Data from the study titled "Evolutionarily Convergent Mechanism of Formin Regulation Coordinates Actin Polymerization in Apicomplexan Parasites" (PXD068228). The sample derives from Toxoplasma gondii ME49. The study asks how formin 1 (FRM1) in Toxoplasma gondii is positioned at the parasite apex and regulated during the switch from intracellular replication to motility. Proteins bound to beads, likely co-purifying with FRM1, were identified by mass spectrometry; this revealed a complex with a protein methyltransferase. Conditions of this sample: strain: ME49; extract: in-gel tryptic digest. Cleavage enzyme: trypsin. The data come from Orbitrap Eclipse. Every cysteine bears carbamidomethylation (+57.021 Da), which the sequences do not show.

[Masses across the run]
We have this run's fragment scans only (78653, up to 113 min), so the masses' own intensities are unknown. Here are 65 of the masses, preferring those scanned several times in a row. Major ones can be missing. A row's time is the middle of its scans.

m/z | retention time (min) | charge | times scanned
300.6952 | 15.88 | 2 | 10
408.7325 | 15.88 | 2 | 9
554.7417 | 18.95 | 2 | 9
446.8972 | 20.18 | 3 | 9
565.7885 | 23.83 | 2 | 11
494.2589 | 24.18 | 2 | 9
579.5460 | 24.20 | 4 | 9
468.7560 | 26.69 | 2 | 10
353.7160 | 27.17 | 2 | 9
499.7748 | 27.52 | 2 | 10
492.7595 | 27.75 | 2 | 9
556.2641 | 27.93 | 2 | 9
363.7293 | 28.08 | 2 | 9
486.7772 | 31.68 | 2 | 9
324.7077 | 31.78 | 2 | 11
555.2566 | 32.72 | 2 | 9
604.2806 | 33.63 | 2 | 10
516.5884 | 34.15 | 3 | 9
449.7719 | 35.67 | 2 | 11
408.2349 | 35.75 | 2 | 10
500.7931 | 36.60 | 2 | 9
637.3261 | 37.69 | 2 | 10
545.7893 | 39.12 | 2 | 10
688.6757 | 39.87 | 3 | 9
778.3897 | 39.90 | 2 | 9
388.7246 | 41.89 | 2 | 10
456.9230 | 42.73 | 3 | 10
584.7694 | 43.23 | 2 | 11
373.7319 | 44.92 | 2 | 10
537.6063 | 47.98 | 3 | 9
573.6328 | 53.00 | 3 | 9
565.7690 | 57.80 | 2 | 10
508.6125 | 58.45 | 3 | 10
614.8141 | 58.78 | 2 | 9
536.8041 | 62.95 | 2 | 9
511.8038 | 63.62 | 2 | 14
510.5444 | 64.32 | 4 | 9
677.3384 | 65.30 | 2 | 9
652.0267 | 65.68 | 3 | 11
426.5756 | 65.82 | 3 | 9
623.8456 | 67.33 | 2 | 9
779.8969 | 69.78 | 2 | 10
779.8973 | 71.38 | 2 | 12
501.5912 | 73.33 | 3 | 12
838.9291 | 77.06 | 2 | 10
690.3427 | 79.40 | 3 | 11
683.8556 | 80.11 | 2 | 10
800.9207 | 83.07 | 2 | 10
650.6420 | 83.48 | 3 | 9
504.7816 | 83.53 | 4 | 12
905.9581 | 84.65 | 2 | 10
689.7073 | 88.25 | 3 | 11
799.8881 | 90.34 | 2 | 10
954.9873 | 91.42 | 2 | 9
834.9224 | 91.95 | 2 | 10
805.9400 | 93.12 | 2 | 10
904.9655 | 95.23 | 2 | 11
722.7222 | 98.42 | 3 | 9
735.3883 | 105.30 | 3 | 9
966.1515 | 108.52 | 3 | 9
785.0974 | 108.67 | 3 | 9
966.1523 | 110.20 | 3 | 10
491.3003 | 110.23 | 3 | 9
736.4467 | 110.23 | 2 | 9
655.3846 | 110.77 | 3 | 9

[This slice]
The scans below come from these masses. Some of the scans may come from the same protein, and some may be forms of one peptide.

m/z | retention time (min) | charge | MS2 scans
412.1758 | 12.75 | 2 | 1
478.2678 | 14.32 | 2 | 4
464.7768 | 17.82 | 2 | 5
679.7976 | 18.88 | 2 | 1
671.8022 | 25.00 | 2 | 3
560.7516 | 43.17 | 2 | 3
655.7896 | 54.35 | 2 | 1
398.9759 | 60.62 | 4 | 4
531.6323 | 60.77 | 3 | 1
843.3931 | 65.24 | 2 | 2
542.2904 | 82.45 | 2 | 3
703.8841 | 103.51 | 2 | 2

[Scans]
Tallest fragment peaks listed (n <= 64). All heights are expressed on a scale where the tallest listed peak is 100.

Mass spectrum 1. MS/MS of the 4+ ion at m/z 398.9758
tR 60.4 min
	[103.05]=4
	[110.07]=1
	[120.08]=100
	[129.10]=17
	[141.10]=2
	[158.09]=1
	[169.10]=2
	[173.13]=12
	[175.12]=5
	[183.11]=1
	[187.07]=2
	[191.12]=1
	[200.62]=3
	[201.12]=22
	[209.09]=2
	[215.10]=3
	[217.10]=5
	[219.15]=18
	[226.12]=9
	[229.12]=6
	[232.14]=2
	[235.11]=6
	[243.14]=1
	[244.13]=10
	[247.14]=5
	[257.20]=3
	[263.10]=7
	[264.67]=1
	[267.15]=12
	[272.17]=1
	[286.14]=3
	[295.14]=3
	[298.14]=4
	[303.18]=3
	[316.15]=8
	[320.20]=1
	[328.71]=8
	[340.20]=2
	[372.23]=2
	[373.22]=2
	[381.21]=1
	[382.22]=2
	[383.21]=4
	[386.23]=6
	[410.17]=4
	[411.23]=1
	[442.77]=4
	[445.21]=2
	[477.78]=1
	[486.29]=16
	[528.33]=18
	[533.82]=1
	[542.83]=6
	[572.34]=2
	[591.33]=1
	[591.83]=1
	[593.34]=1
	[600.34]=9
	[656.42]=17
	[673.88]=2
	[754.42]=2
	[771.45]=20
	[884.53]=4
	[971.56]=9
Likeliest peptide: VFFDISIDKKPAGR
Probability correct: 99%
From: peptidylprolyl isomerase (TGME49_205700, S8F5I7)
Interpreted peaks: immonium F = 120.08 | int(IS) = 201.12 | y7 = 771.45 | y5 = 528.33 | a2 = 219.15 | y6 = 656.42 | y9++ = 486.29 | int(IS-CO) = 173.13 | int(FF-CO) = 267.15 | int(DK) = 244.13 | y11++ = 600.34 | y9 = 971.56 | int(PAG) = 226.12 | int(DIS) = 316.15 | y6++ = 328.71 | int(FD) = 263.10 | y10++ = 542.83 | int(DI) = 229.12 | y7++ = 386.23 | int(FD-CO) = 235.11 | b2 = 247.14 | y1 = 175.12 | int(DIS-H2O) = 298.14 | y8 = 884.53 | y8++ = 442.77 | int(FFD) = 410.17 | y4-NH3 = 383.21 | int(KK) = 257.20 | int(FF) = 295.14 | y4++ = 200.62 | y3 = 303.18 | y12++ = 673.88 | y4-H2O = 382.22 | y2 = 232.14 | y7-NH3 = 754.42 | int(DKK) = 372.23 | int(PA) = 169.10 | int(PA-CO) = 141.10 | y9-NH3++ = 477.78 | y11-NH3++ = 591.83 | int(IS-H2O) = 183.11 | y1-NH3 = 158.09 | y11-H2O++ = 591.33 | y6-NH3++ = 320.20 | y10-H2O++ = 533.82 | y5++ = 264.67

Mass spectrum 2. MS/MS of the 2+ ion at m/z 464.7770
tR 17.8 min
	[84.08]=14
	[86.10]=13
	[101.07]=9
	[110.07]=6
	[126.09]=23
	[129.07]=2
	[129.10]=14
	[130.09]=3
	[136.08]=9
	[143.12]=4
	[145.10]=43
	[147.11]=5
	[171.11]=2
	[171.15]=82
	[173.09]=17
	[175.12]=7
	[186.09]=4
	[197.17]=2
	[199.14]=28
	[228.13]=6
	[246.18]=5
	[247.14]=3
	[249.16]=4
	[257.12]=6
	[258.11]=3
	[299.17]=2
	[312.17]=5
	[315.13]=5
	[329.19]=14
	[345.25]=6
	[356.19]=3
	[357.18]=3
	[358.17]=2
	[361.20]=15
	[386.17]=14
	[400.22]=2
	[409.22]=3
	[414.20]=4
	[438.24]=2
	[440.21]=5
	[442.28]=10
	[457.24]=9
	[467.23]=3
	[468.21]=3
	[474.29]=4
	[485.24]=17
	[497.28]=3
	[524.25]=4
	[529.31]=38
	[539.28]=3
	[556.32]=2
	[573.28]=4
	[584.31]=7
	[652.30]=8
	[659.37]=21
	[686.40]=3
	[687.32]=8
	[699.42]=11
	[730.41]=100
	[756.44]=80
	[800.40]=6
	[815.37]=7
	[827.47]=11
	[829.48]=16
Likeliest peptide: VVAGQEVVK
Probability correct: 99%
From: peptidylprolyl isomerase (TGME49_205700, S8F5I7)
Interpreted peaks: y7 = 730.41 | a2 = 171.15 | b2 = 199.14 | y6 = 659.37 | y8 = 829.48 | immonium K-NH3 = 84.08 | int(AGQE) = 386.17 | y1-H2O = 129.10 | immonium Q = 101.07 | b6 = 584.31 | int(AGQ) = 257.12 | y3 = 345.25 | int(VAG) = 228.13 | y2 = 246.18 | y1 = 147.11 | int(GQE) = 315.13 | int(GQEV) = 414.20 | y4 = 474.29 | int(QEV) = 357.18 | y1-NH3 = 130.09 | int(VAGQ) = 356.19 | b5-NH3 = 438.24

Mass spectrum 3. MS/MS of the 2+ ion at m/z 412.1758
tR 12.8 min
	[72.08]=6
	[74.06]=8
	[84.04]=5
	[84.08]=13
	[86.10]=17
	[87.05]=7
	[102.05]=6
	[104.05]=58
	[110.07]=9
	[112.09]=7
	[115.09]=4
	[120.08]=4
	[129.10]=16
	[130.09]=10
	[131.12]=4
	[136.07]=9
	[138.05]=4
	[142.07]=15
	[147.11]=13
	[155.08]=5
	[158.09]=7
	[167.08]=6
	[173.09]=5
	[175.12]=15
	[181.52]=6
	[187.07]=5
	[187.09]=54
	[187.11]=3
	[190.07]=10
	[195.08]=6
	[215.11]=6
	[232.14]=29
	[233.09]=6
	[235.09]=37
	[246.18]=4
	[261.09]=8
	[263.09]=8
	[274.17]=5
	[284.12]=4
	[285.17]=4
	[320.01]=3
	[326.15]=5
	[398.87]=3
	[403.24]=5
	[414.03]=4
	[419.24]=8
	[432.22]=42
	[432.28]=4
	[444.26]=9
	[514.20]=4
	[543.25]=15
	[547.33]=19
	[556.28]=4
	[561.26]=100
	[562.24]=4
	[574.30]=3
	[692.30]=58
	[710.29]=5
Likeliest peptide: MMEAEGR
Probability correct: 99%
From: peptidylprolyl isomerase (TGME49_205700, S8F5I7)
Interpreted peaks: y5 = 561.26 | y6 = 692.30 | immonium M = 104.05 | y4 = 432.22 | a2 = 235.09 | y2 = 232.14 | y5-H2O = 543.25 | y1 = 175.12 | b2 = 263.09 | int(ME) = 261.09 | y1-NH3 = 158.09 | immonium R-NH3 = 112.09 | immonium E = 102.05 | y2-NH3 = 215.11 | int(ME-CO) = 233.09 | immonium E-H2O = 84.04 | int(EG) = 187.07

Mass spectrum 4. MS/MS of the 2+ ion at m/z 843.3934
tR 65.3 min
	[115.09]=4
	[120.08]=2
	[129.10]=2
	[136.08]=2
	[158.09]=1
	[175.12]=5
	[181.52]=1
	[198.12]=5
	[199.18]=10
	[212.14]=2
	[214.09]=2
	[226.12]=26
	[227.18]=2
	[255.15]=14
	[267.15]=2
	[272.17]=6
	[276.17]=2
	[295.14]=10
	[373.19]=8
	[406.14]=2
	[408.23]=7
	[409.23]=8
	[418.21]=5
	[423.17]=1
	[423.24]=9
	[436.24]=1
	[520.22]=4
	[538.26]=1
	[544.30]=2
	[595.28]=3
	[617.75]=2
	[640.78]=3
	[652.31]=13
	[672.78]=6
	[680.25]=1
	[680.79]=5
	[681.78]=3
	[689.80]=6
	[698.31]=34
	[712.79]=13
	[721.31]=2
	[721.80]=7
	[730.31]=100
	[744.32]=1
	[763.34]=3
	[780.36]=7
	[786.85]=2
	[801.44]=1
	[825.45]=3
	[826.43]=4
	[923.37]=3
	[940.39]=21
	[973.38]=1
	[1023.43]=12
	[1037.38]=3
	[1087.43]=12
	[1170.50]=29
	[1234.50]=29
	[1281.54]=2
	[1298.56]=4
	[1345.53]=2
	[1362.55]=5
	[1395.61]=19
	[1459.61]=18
Likeliest peptide: IIPQFM[+15.9949]CQGGDFTR
Probability correct: 99%
From: peptidylprolyl isomerase (TGME49_205700, S8F5I7)
Interpreted peaks: y12++ = 730.31 | y12-CH4SO++ = 698.31 | y10-CH4SO = 1170.50 | y10 = 1234.50 | int(PQ) = 226.12 | y8 = 940.39 | y12-CH4SO = 1395.61 | y12 = 1459.61 | y6 = 652.31 | y9-CH4SO = 1023.43 | y9 = 1087.43 | a2 = 199.18 | y3 = 423.24 | int(PQF) = 373.19 | y12-NH3++ = 721.80 | y7 = 780.36 | y11-H2O++ = 672.78 | y1 = 175.12 | int(PQ-CO) = 198.12 | y11 = 1362.55 | int(PQFM[+15.9949]) = 520.22 | y11-CH4SO = 1298.56 | y7-NH3 = 763.34 | y5 = 595.28 | y11++ = 681.78 | y8-NH3 = 923.37 | immonium F = 120.08 | y12-H2O++ = 721.31 | y13++ = 786.85 | b2 = 227.18 | y11-NH3 = 1345.53 | y10++ = 617.75 | y2 = 276.17 | y1-NH3 = 158.09 | y4 = 538.26 | int(PQFM[+15.9949]C) = 680.25 | int(QFM[+15.9949]) = 423.17

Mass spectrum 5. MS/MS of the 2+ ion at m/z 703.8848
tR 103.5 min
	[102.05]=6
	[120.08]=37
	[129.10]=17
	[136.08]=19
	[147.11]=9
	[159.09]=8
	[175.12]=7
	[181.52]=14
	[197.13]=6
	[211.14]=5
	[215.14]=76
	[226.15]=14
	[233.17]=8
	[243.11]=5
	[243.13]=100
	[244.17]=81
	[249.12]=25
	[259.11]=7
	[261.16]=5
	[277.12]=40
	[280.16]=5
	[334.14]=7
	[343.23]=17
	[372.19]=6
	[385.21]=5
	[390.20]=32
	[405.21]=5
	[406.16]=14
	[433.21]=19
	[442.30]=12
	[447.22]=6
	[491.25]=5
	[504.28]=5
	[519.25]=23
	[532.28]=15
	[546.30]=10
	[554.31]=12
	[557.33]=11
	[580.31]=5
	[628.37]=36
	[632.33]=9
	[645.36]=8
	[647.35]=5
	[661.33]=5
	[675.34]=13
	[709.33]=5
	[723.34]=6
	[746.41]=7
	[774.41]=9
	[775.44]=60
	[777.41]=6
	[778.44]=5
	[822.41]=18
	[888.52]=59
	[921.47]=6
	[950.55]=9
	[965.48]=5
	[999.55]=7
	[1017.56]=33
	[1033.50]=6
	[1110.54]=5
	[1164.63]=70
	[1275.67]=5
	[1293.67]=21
Likeliest peptide: IEFELFADVVPK
Probability correct: 99%
From: peptidylprolyl isomerase (TGME49_205700, S8F5I7)
Interpreted peaks: b2 = 243.13 | y2 = 244.17 | a2 = 215.14 | y10 = 1164.63 | y7 = 775.44 | y8 = 888.52 | int(EF) = 277.12 | immonium F = 120.08 | y6 = 628.37 | y9 = 1017.56 | b3 = 390.20 | int(EF-CO) = 249.12 | b4 = 519.25 | y11 = 1293.67 | int(FADV) = 433.21 | y1-H2O = 129.10 | y3 = 343.23 | int(EFE) = 406.16 | y2-H2O = 226.15 | y4 = 442.30 | y5 = 557.33 | y1 = 147.11 | b5 = 632.33 | int(LF-CO) = 233.17 | y9-H2O = 999.55 | int(EF-H2O) = 259.11 | int(FAD) = 334.14 | immonium E = 102.05 | int(LFAD) = 447.22 | int(VP) = 197.13 | b3-H2O = 372.19 | a4 = 491.25 | int(LF) = 261.16 | y11-H2O = 1275.67 | y11++ = 647.35 | int(ADVV) = 385.21

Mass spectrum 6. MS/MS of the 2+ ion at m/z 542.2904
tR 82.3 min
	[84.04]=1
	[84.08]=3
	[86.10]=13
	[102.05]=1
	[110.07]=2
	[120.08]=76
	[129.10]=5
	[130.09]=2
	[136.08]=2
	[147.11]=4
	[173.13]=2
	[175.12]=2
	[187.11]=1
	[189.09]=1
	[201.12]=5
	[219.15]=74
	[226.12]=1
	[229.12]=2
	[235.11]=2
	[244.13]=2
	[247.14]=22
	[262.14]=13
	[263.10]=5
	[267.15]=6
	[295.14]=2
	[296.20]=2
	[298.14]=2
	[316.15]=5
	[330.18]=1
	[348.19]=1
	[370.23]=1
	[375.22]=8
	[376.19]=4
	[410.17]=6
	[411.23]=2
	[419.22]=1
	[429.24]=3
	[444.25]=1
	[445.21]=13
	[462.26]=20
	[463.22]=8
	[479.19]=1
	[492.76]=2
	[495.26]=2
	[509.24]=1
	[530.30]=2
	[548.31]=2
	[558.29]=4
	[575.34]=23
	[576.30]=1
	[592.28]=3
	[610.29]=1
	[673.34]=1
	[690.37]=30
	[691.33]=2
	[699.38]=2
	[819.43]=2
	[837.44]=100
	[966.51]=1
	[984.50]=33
Compared with scan 1, this peptide measures about 509.31 Da lighter. Shared peaks include that scan's b2. Shifted by that mass, divided by the ion's charge: that scan's y6 to 147.11 (y1 here), y7 to 262.14 (y2 here), y8 to 375.22 (y3 here), y9 to 462.26 (y4 here), y12++ to 419.22 (y7++ here).
Likeliest peptide: VFFDISIDK
Probability correct: 99%
From: peptidylprolyl isomerase (TGME49_205700, S8F5I7)
Interpreted peaks: y7 = 837.44 | immonium F = 120.08 | a2 = 219.15 | y8 = 984.50 | y6 = 690.37 | y5 = 575.34 | b2 = 247.14 | y4 = 462.26 | y2 = 262.14 | immonium L/I = 86.10 | int(FDIS) = 463.22 | y3 = 375.22 | int(FF-CO) = 267.15 | int(FFD) = 410.17 | int(IS) = 201.12 | int(FD) = 263.10 | int(DIS) = 316.15 | y1-H2O = 129.10 | int(FDI) = 376.19 | y1 = 147.11 | immonium K-NH3 = 84.08 | int(DISI) = 429.24 | int(DIS-H2O) = 298.14 | int(FF) = 295.14 | y7-H2O = 819.43 | int(DI) = 229.12 | y1-NH3 = 130.09 | int(IS-CO) = 173.13 | y2-H2O = 244.13 | int(FD-CO) = 235.11 | y8++ = 492.76 | b4 = 509.24 | y7++ = 419.22 | y4-H2O = 444.25 | y6-NH3 = 673.34

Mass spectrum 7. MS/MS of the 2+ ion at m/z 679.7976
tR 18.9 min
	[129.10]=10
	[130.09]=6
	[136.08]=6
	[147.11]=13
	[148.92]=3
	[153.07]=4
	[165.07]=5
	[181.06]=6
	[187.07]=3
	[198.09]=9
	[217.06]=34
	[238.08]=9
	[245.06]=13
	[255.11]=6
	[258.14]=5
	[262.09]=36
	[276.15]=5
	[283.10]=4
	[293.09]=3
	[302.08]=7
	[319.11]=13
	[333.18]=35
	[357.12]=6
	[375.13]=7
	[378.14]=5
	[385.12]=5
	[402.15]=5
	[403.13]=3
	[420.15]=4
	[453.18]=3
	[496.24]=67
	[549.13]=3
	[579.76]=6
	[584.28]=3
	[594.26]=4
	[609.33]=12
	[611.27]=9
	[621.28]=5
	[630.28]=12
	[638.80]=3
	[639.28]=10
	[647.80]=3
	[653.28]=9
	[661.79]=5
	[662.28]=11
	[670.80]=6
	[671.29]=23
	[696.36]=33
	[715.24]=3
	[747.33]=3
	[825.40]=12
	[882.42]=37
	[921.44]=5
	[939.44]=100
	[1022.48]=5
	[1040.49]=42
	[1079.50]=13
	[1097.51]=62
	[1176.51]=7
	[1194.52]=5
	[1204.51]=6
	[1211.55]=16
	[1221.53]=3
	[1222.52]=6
Likeliest peptide: M[+15.9949]NGTGGESIYGEK
Probability correct: 99%
From: peptidylprolyl isomerase (TGME49_205700, S8F5I7)
Interpreted peaks: y9 = 939.44 | y4 = 496.24 | y11 = 1097.51 | y10 = 1040.49 | y8 = 882.42 | b2 = 262.09 | y3 = 333.18 | y6 = 696.36 | precursor-NH3++ = 671.29 | y12 = 1211.55 | b3 = 319.11 | y11-H2O = 1079.50 | y1 = 147.11 | b2-NH3 = 245.06 | y7 = 825.40 | y5 = 609.33 | y1-H2O = 129.10 | b2-CH4SO = 198.09 | b3-NH3 = 302.08 | y1-NH3 = 130.09 | precursor-H2O++ = 670.80 | b3-CH4SO = 255.11 | immonium Y = 136.08 | y10-H2O = 1022.48 | y2 = 276.15 | y2-H2O = 258.14 | b4-H2O = 402.15 | y9-H2O = 921.44 | y12-NH3 = 1194.52 | b4 = 420.15 | b4-NH3 = 403.13 | int(GE) = 187.07 | precursor-CH4SO++ = 647.80

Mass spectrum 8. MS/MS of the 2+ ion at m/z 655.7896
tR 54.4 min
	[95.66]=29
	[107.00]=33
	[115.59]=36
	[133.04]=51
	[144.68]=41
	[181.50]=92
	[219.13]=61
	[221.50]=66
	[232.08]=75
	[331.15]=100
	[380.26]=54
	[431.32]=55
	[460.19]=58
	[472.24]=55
Likeliest peptide: CAVEISSCGQLS
Probability correct: 90%
From: peptidylprolyl isomerase (TGME49_205700, S8F5I7)
Interpreted peaks: b3 = 331.15 | b2 = 232.08 | y2 = 219.13 | b4 = 460.19 | a1 = 133.04

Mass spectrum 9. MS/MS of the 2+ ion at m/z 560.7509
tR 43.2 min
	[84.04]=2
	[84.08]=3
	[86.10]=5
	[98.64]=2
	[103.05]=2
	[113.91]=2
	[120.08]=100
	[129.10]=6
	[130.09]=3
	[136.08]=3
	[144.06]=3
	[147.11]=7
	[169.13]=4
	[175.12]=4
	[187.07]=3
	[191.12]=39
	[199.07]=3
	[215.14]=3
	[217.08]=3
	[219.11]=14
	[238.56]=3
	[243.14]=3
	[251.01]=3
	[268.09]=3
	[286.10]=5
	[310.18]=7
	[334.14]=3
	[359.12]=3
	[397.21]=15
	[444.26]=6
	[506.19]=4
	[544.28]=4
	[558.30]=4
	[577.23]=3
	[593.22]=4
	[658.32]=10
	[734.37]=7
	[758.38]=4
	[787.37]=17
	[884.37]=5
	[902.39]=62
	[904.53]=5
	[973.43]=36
Likeliest peptide: FADENFSYK
Probability correct: 99%
From: peptidylprolyl isomerase (TGME49_205700, S8F5I7)
Interpreted peaks: immonium F = 120.08 | y7 = 902.39 | a2 = 191.12 | y8 = 973.43 | y6 = 787.37 | y3 = 397.21 | b2 = 219.11 | y5 = 658.32 | y2 = 310.18 | y1 = 147.11 | y1-H2O = 129.10 | y7-H2O = 884.37 | y4 = 544.28 | int(DENF) = 506.19 | b5 = 577.23 | b3 = 334.14 | int(DEN) = 359.12 | int(AD) = 187.07 | y1-NH3 = 130.09 | immonium Y = 136.08 | immonium K-NH3 = 84.08 | immonium E-H2O = 84.04

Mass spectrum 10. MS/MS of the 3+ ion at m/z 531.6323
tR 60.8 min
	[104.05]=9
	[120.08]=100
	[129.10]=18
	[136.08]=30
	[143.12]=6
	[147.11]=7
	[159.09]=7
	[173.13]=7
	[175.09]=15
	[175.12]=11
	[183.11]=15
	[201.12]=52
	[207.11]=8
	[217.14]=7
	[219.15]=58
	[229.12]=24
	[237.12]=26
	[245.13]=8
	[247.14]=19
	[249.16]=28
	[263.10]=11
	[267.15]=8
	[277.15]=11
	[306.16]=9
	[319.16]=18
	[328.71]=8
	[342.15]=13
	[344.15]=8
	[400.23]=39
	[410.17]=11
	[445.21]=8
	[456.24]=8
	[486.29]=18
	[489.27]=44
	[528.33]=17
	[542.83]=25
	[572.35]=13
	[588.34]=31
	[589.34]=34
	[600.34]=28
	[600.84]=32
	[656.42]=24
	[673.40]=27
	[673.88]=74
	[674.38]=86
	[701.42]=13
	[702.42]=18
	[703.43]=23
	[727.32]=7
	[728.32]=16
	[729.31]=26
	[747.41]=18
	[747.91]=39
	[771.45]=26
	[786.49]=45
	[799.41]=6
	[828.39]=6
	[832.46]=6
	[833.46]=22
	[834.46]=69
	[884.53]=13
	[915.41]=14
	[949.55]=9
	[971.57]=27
The same neutral mass as scan 1, in a different charge state and at about the same time. Shared peaks include that scan's y6++, y7, y8, y9, y9++, y10++, y11++ and y12++.
Likeliest peptide: VFFDISIDKKPAGR
Probability correct: 99%
From: peptidylprolyl isomerase (TGME49_205700, S8F5I7)
Interpreted peaks: immonium F = 120.08 | y12++ 13C = 674.38 | y12++ = 673.88 | a2 = 219.15 | y4 = 400.23 | y11++ 13C = 600.84 | y11++ = 600.34 | y9 = 971.57 | y7 = 771.45 | y10++ = 542.83 | y6 = 656.42 | b2 = 247.14 | y13++ = 747.41 | y9++ = 486.29 | y5 = 528.33 | y8 = 884.53 | y1 = 175.12 | int(FFD) = 410.17 | y6++ = 328.71

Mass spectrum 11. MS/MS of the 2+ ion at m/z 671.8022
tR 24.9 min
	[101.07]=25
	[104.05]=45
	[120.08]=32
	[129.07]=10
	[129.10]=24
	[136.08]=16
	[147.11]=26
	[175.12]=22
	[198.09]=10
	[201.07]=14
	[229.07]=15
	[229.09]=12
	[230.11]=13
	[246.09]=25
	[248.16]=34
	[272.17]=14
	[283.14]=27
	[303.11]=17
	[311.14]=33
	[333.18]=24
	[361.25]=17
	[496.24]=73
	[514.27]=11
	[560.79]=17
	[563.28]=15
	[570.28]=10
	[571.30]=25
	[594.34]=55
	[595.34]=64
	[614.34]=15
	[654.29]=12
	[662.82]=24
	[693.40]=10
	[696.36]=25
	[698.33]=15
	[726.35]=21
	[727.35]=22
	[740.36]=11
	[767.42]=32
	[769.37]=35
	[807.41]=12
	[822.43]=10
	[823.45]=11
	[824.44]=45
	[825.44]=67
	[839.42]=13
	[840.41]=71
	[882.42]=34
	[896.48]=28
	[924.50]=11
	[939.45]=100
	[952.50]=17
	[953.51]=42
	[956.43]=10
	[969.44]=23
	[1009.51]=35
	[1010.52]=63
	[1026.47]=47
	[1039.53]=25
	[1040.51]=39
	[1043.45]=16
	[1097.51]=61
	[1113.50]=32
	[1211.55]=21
Against scan 7, the neutral mass is about 15.99 Da lighter. The peaks in common include scan 7's y1, y3, y4, y6, y8, y9, y11 and y12. Shifted by that mass: scan 7's b2 to 246.09, b3 to 303.11.
Likeliest peptide: MNGTGGESIYGEK
Probability correct: 99%
From: peptidylprolyl isomerase (TGME49_205700, S8F5I7)
Interpreted peaks: y9 = 939.45 | y4 = 496.24 | y11 = 1097.51 | immonium M = 104.05 | y8 = 882.42 | y1 = 147.11 | b2 = 246.09 | y6 = 696.36 | y1-H2O = 129.10 | y3 = 333.18 | y12 = 1211.55 | b3 = 303.11 | immonium Y = 136.08 | b2-NH3 = 229.07
Probably mixed in: AGTSGEAAQYMTR (2+, m/z 671.80): b2 = 129.07 | y1 = 175.12 | b3 = 230.11 | y5 = 698.33 | y8 = 969.44 | y9 = 1026.47 | y10 = 1113.50

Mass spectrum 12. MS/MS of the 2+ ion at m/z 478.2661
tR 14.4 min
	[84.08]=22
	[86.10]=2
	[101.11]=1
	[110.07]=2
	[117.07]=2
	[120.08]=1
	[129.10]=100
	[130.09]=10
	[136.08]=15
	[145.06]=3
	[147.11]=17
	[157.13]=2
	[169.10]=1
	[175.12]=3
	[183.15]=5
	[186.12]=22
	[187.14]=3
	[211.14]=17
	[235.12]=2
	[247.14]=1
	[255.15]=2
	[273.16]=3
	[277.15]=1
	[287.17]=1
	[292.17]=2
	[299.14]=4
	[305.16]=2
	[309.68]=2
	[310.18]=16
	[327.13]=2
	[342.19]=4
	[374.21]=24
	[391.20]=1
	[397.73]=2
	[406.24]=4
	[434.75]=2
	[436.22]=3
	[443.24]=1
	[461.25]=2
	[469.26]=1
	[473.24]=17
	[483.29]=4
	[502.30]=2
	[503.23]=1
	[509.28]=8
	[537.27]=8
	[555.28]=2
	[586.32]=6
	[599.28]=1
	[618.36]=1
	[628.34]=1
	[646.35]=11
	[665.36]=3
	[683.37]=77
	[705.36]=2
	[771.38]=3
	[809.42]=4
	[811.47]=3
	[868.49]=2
Likeliest peptide: SGKPLYYK
Probability correct: 99%
From: peptidylprolyl isomerase (TGME49_205700, S8F5I7)
Interpreted peaks: y1-H2O = 129.10 | y5 = 683.37 | int(PLY) = 374.21 | immonium K-NH3 = 84.08 | int(GK) = 186.12 | y3 = 473.24 | int(PL) = 211.14 | y1 = 147.11 | y2 = 310.18 | immonium Y = 136.08 | b6 = 646.35 | y1-NH3 = 130.09 | int(PLYY) = 537.27 | y4 = 586.32 | int(PL-CO) = 183.15 | b7 = 809.42 | b5 = 483.29 | y6++ = 406.24 | y5++ = 342.19 | int(YY-CO) = 299.14 | y6 = 811.47 | b3 = 273.16 | b2 = 145.06 | immonium L/I = 86.10 | y7 = 868.49 | y2-H2O = 292.17 | y6-NH3++ = 397.73 | b3-H2O = 255.15 | y7++ = 434.75 | a2 = 117.07 | int(YY) = 327.13 | int(KPLY) = 502.30 | a6 = 618.36 | precursor-H2O++ = 469.26 | immonium K = 101.11 | b6-H2O = 628.34 | int(LY) = 277.15

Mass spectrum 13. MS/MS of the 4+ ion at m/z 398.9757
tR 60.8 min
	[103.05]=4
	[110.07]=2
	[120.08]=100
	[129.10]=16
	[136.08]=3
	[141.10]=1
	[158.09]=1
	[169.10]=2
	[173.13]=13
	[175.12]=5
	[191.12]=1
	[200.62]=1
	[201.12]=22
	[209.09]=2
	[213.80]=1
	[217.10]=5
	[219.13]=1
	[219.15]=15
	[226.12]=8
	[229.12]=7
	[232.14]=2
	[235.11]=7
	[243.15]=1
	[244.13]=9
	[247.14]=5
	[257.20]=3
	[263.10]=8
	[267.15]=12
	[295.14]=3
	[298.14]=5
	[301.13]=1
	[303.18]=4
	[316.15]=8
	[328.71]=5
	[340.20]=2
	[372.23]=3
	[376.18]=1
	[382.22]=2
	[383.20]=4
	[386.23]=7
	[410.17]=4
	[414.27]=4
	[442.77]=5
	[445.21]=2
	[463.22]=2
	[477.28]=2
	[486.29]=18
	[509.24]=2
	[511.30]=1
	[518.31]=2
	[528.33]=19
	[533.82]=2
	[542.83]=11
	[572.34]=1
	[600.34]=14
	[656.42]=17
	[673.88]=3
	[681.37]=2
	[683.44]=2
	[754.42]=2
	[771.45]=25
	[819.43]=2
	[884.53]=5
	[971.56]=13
Same precursor as scan 1 and at about the same time. Shared peaks include that scan's y7++, y8, y8++, y9, y9++, y10++, y11++ and y12++.
Likeliest peptide: VFFDISIDKKPAGR
Probability correct: 99%
From: peptidylprolyl isomerase (TGME49_205700, S8F5I7)
Interpreted peaks: immonium F = 120.08 | y7 = 771.45 | int(IS) = 201.12 | y5 = 528.33 | y9++ = 486.29 | y6 = 656.42 | a2 = 219.15 | y11++ = 600.34 | int(IS-CO) = 173.13 | y9 = 971.56 | int(FF-CO) = 267.15 | y10++ = 542.83 | int(DK) = 244.13 | int(FD) = 263.10 | int(PAG) = 226.12 | int(DIS) = 316.15 | y7++ = 386.23 | int(FD-CO) = 235.11 | int(DI) = 229.12 | y6++ = 328.71 | y8++ = 442.77 | y8 = 884.53 | b2 = 247.14 | y1 = 175.12 | int(DIS-H2O) = 298.14 | int(FFD) = 410.17 | y4-NH3 = 383.20 | y3 = 303.18 | y12++ = 673.88 | int(KK) = 257.20 | int(FF) = 295.14 | int(DKK) = 372.23 | y4-H2O = 382.22 | b4 = 509.24 | int(FDIS) = 463.22 | y2 = 232.14 | y10-H2O++ = 533.82 | b12++ = 681.37 | y9-H2O++ = 477.28 | int(PA) = 169.10 | y7-NH3 = 754.42 | y1-NH3 = 158.09 | int(PA-CO) = 141.10 | y5-NH3 = 511.30 | y4++ = 200.62

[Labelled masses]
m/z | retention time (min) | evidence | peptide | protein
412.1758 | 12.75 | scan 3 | MMEAEGR | peptidylprolyl isomerase (S8F5I7)
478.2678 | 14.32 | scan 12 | SGKPLYYK | peptidylprolyl isomerase (S8F5I7)
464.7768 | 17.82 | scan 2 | VVAGQEVVK | peptidylprolyl isomerase (S8F5I7)
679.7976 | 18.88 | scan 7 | M[+15.9949]NGTGGESIYGEK | peptidylprolyl isomerase (S8F5I7)
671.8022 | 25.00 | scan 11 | MNGTGGESIYGEK | peptidylprolyl isomerase (S8F5I7)
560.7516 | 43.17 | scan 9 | FADENFSYK | peptidylprolyl isomerase (S8F5I7)
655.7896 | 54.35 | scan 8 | CAVEISSCGQLS | peptidylprolyl isomerase (S8F5I7)
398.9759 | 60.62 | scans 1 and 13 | VFFDISIDKKPAGR | peptidylprolyl isomerase (S8F5I7)
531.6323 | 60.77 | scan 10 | VFFDISIDKKPAGR | peptidylprolyl isomerase (S8F5I7)
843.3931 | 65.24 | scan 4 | IIPQFM[+15.9949]CQGGDFTR | peptidylprolyl isomerase (S8F5I7)
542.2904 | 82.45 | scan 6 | VFFDISIDK | peptidylprolyl isomerase (S8F5I7)
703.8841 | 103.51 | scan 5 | IEFELFADVVPK | peptidylprolyl isomerase (S8F5I7)

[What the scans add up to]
- Scans 1, 2, 3, 4, 5, 6, 7, 8, 9, 10, 11, 12 and 13: 10 peptides of peptidylprolyl isomerase (TGME49_205700, S8F5I7). These scans cover residues 182-207, 225-232, 239-274, 315-330 and 337-348 of its 348 residues.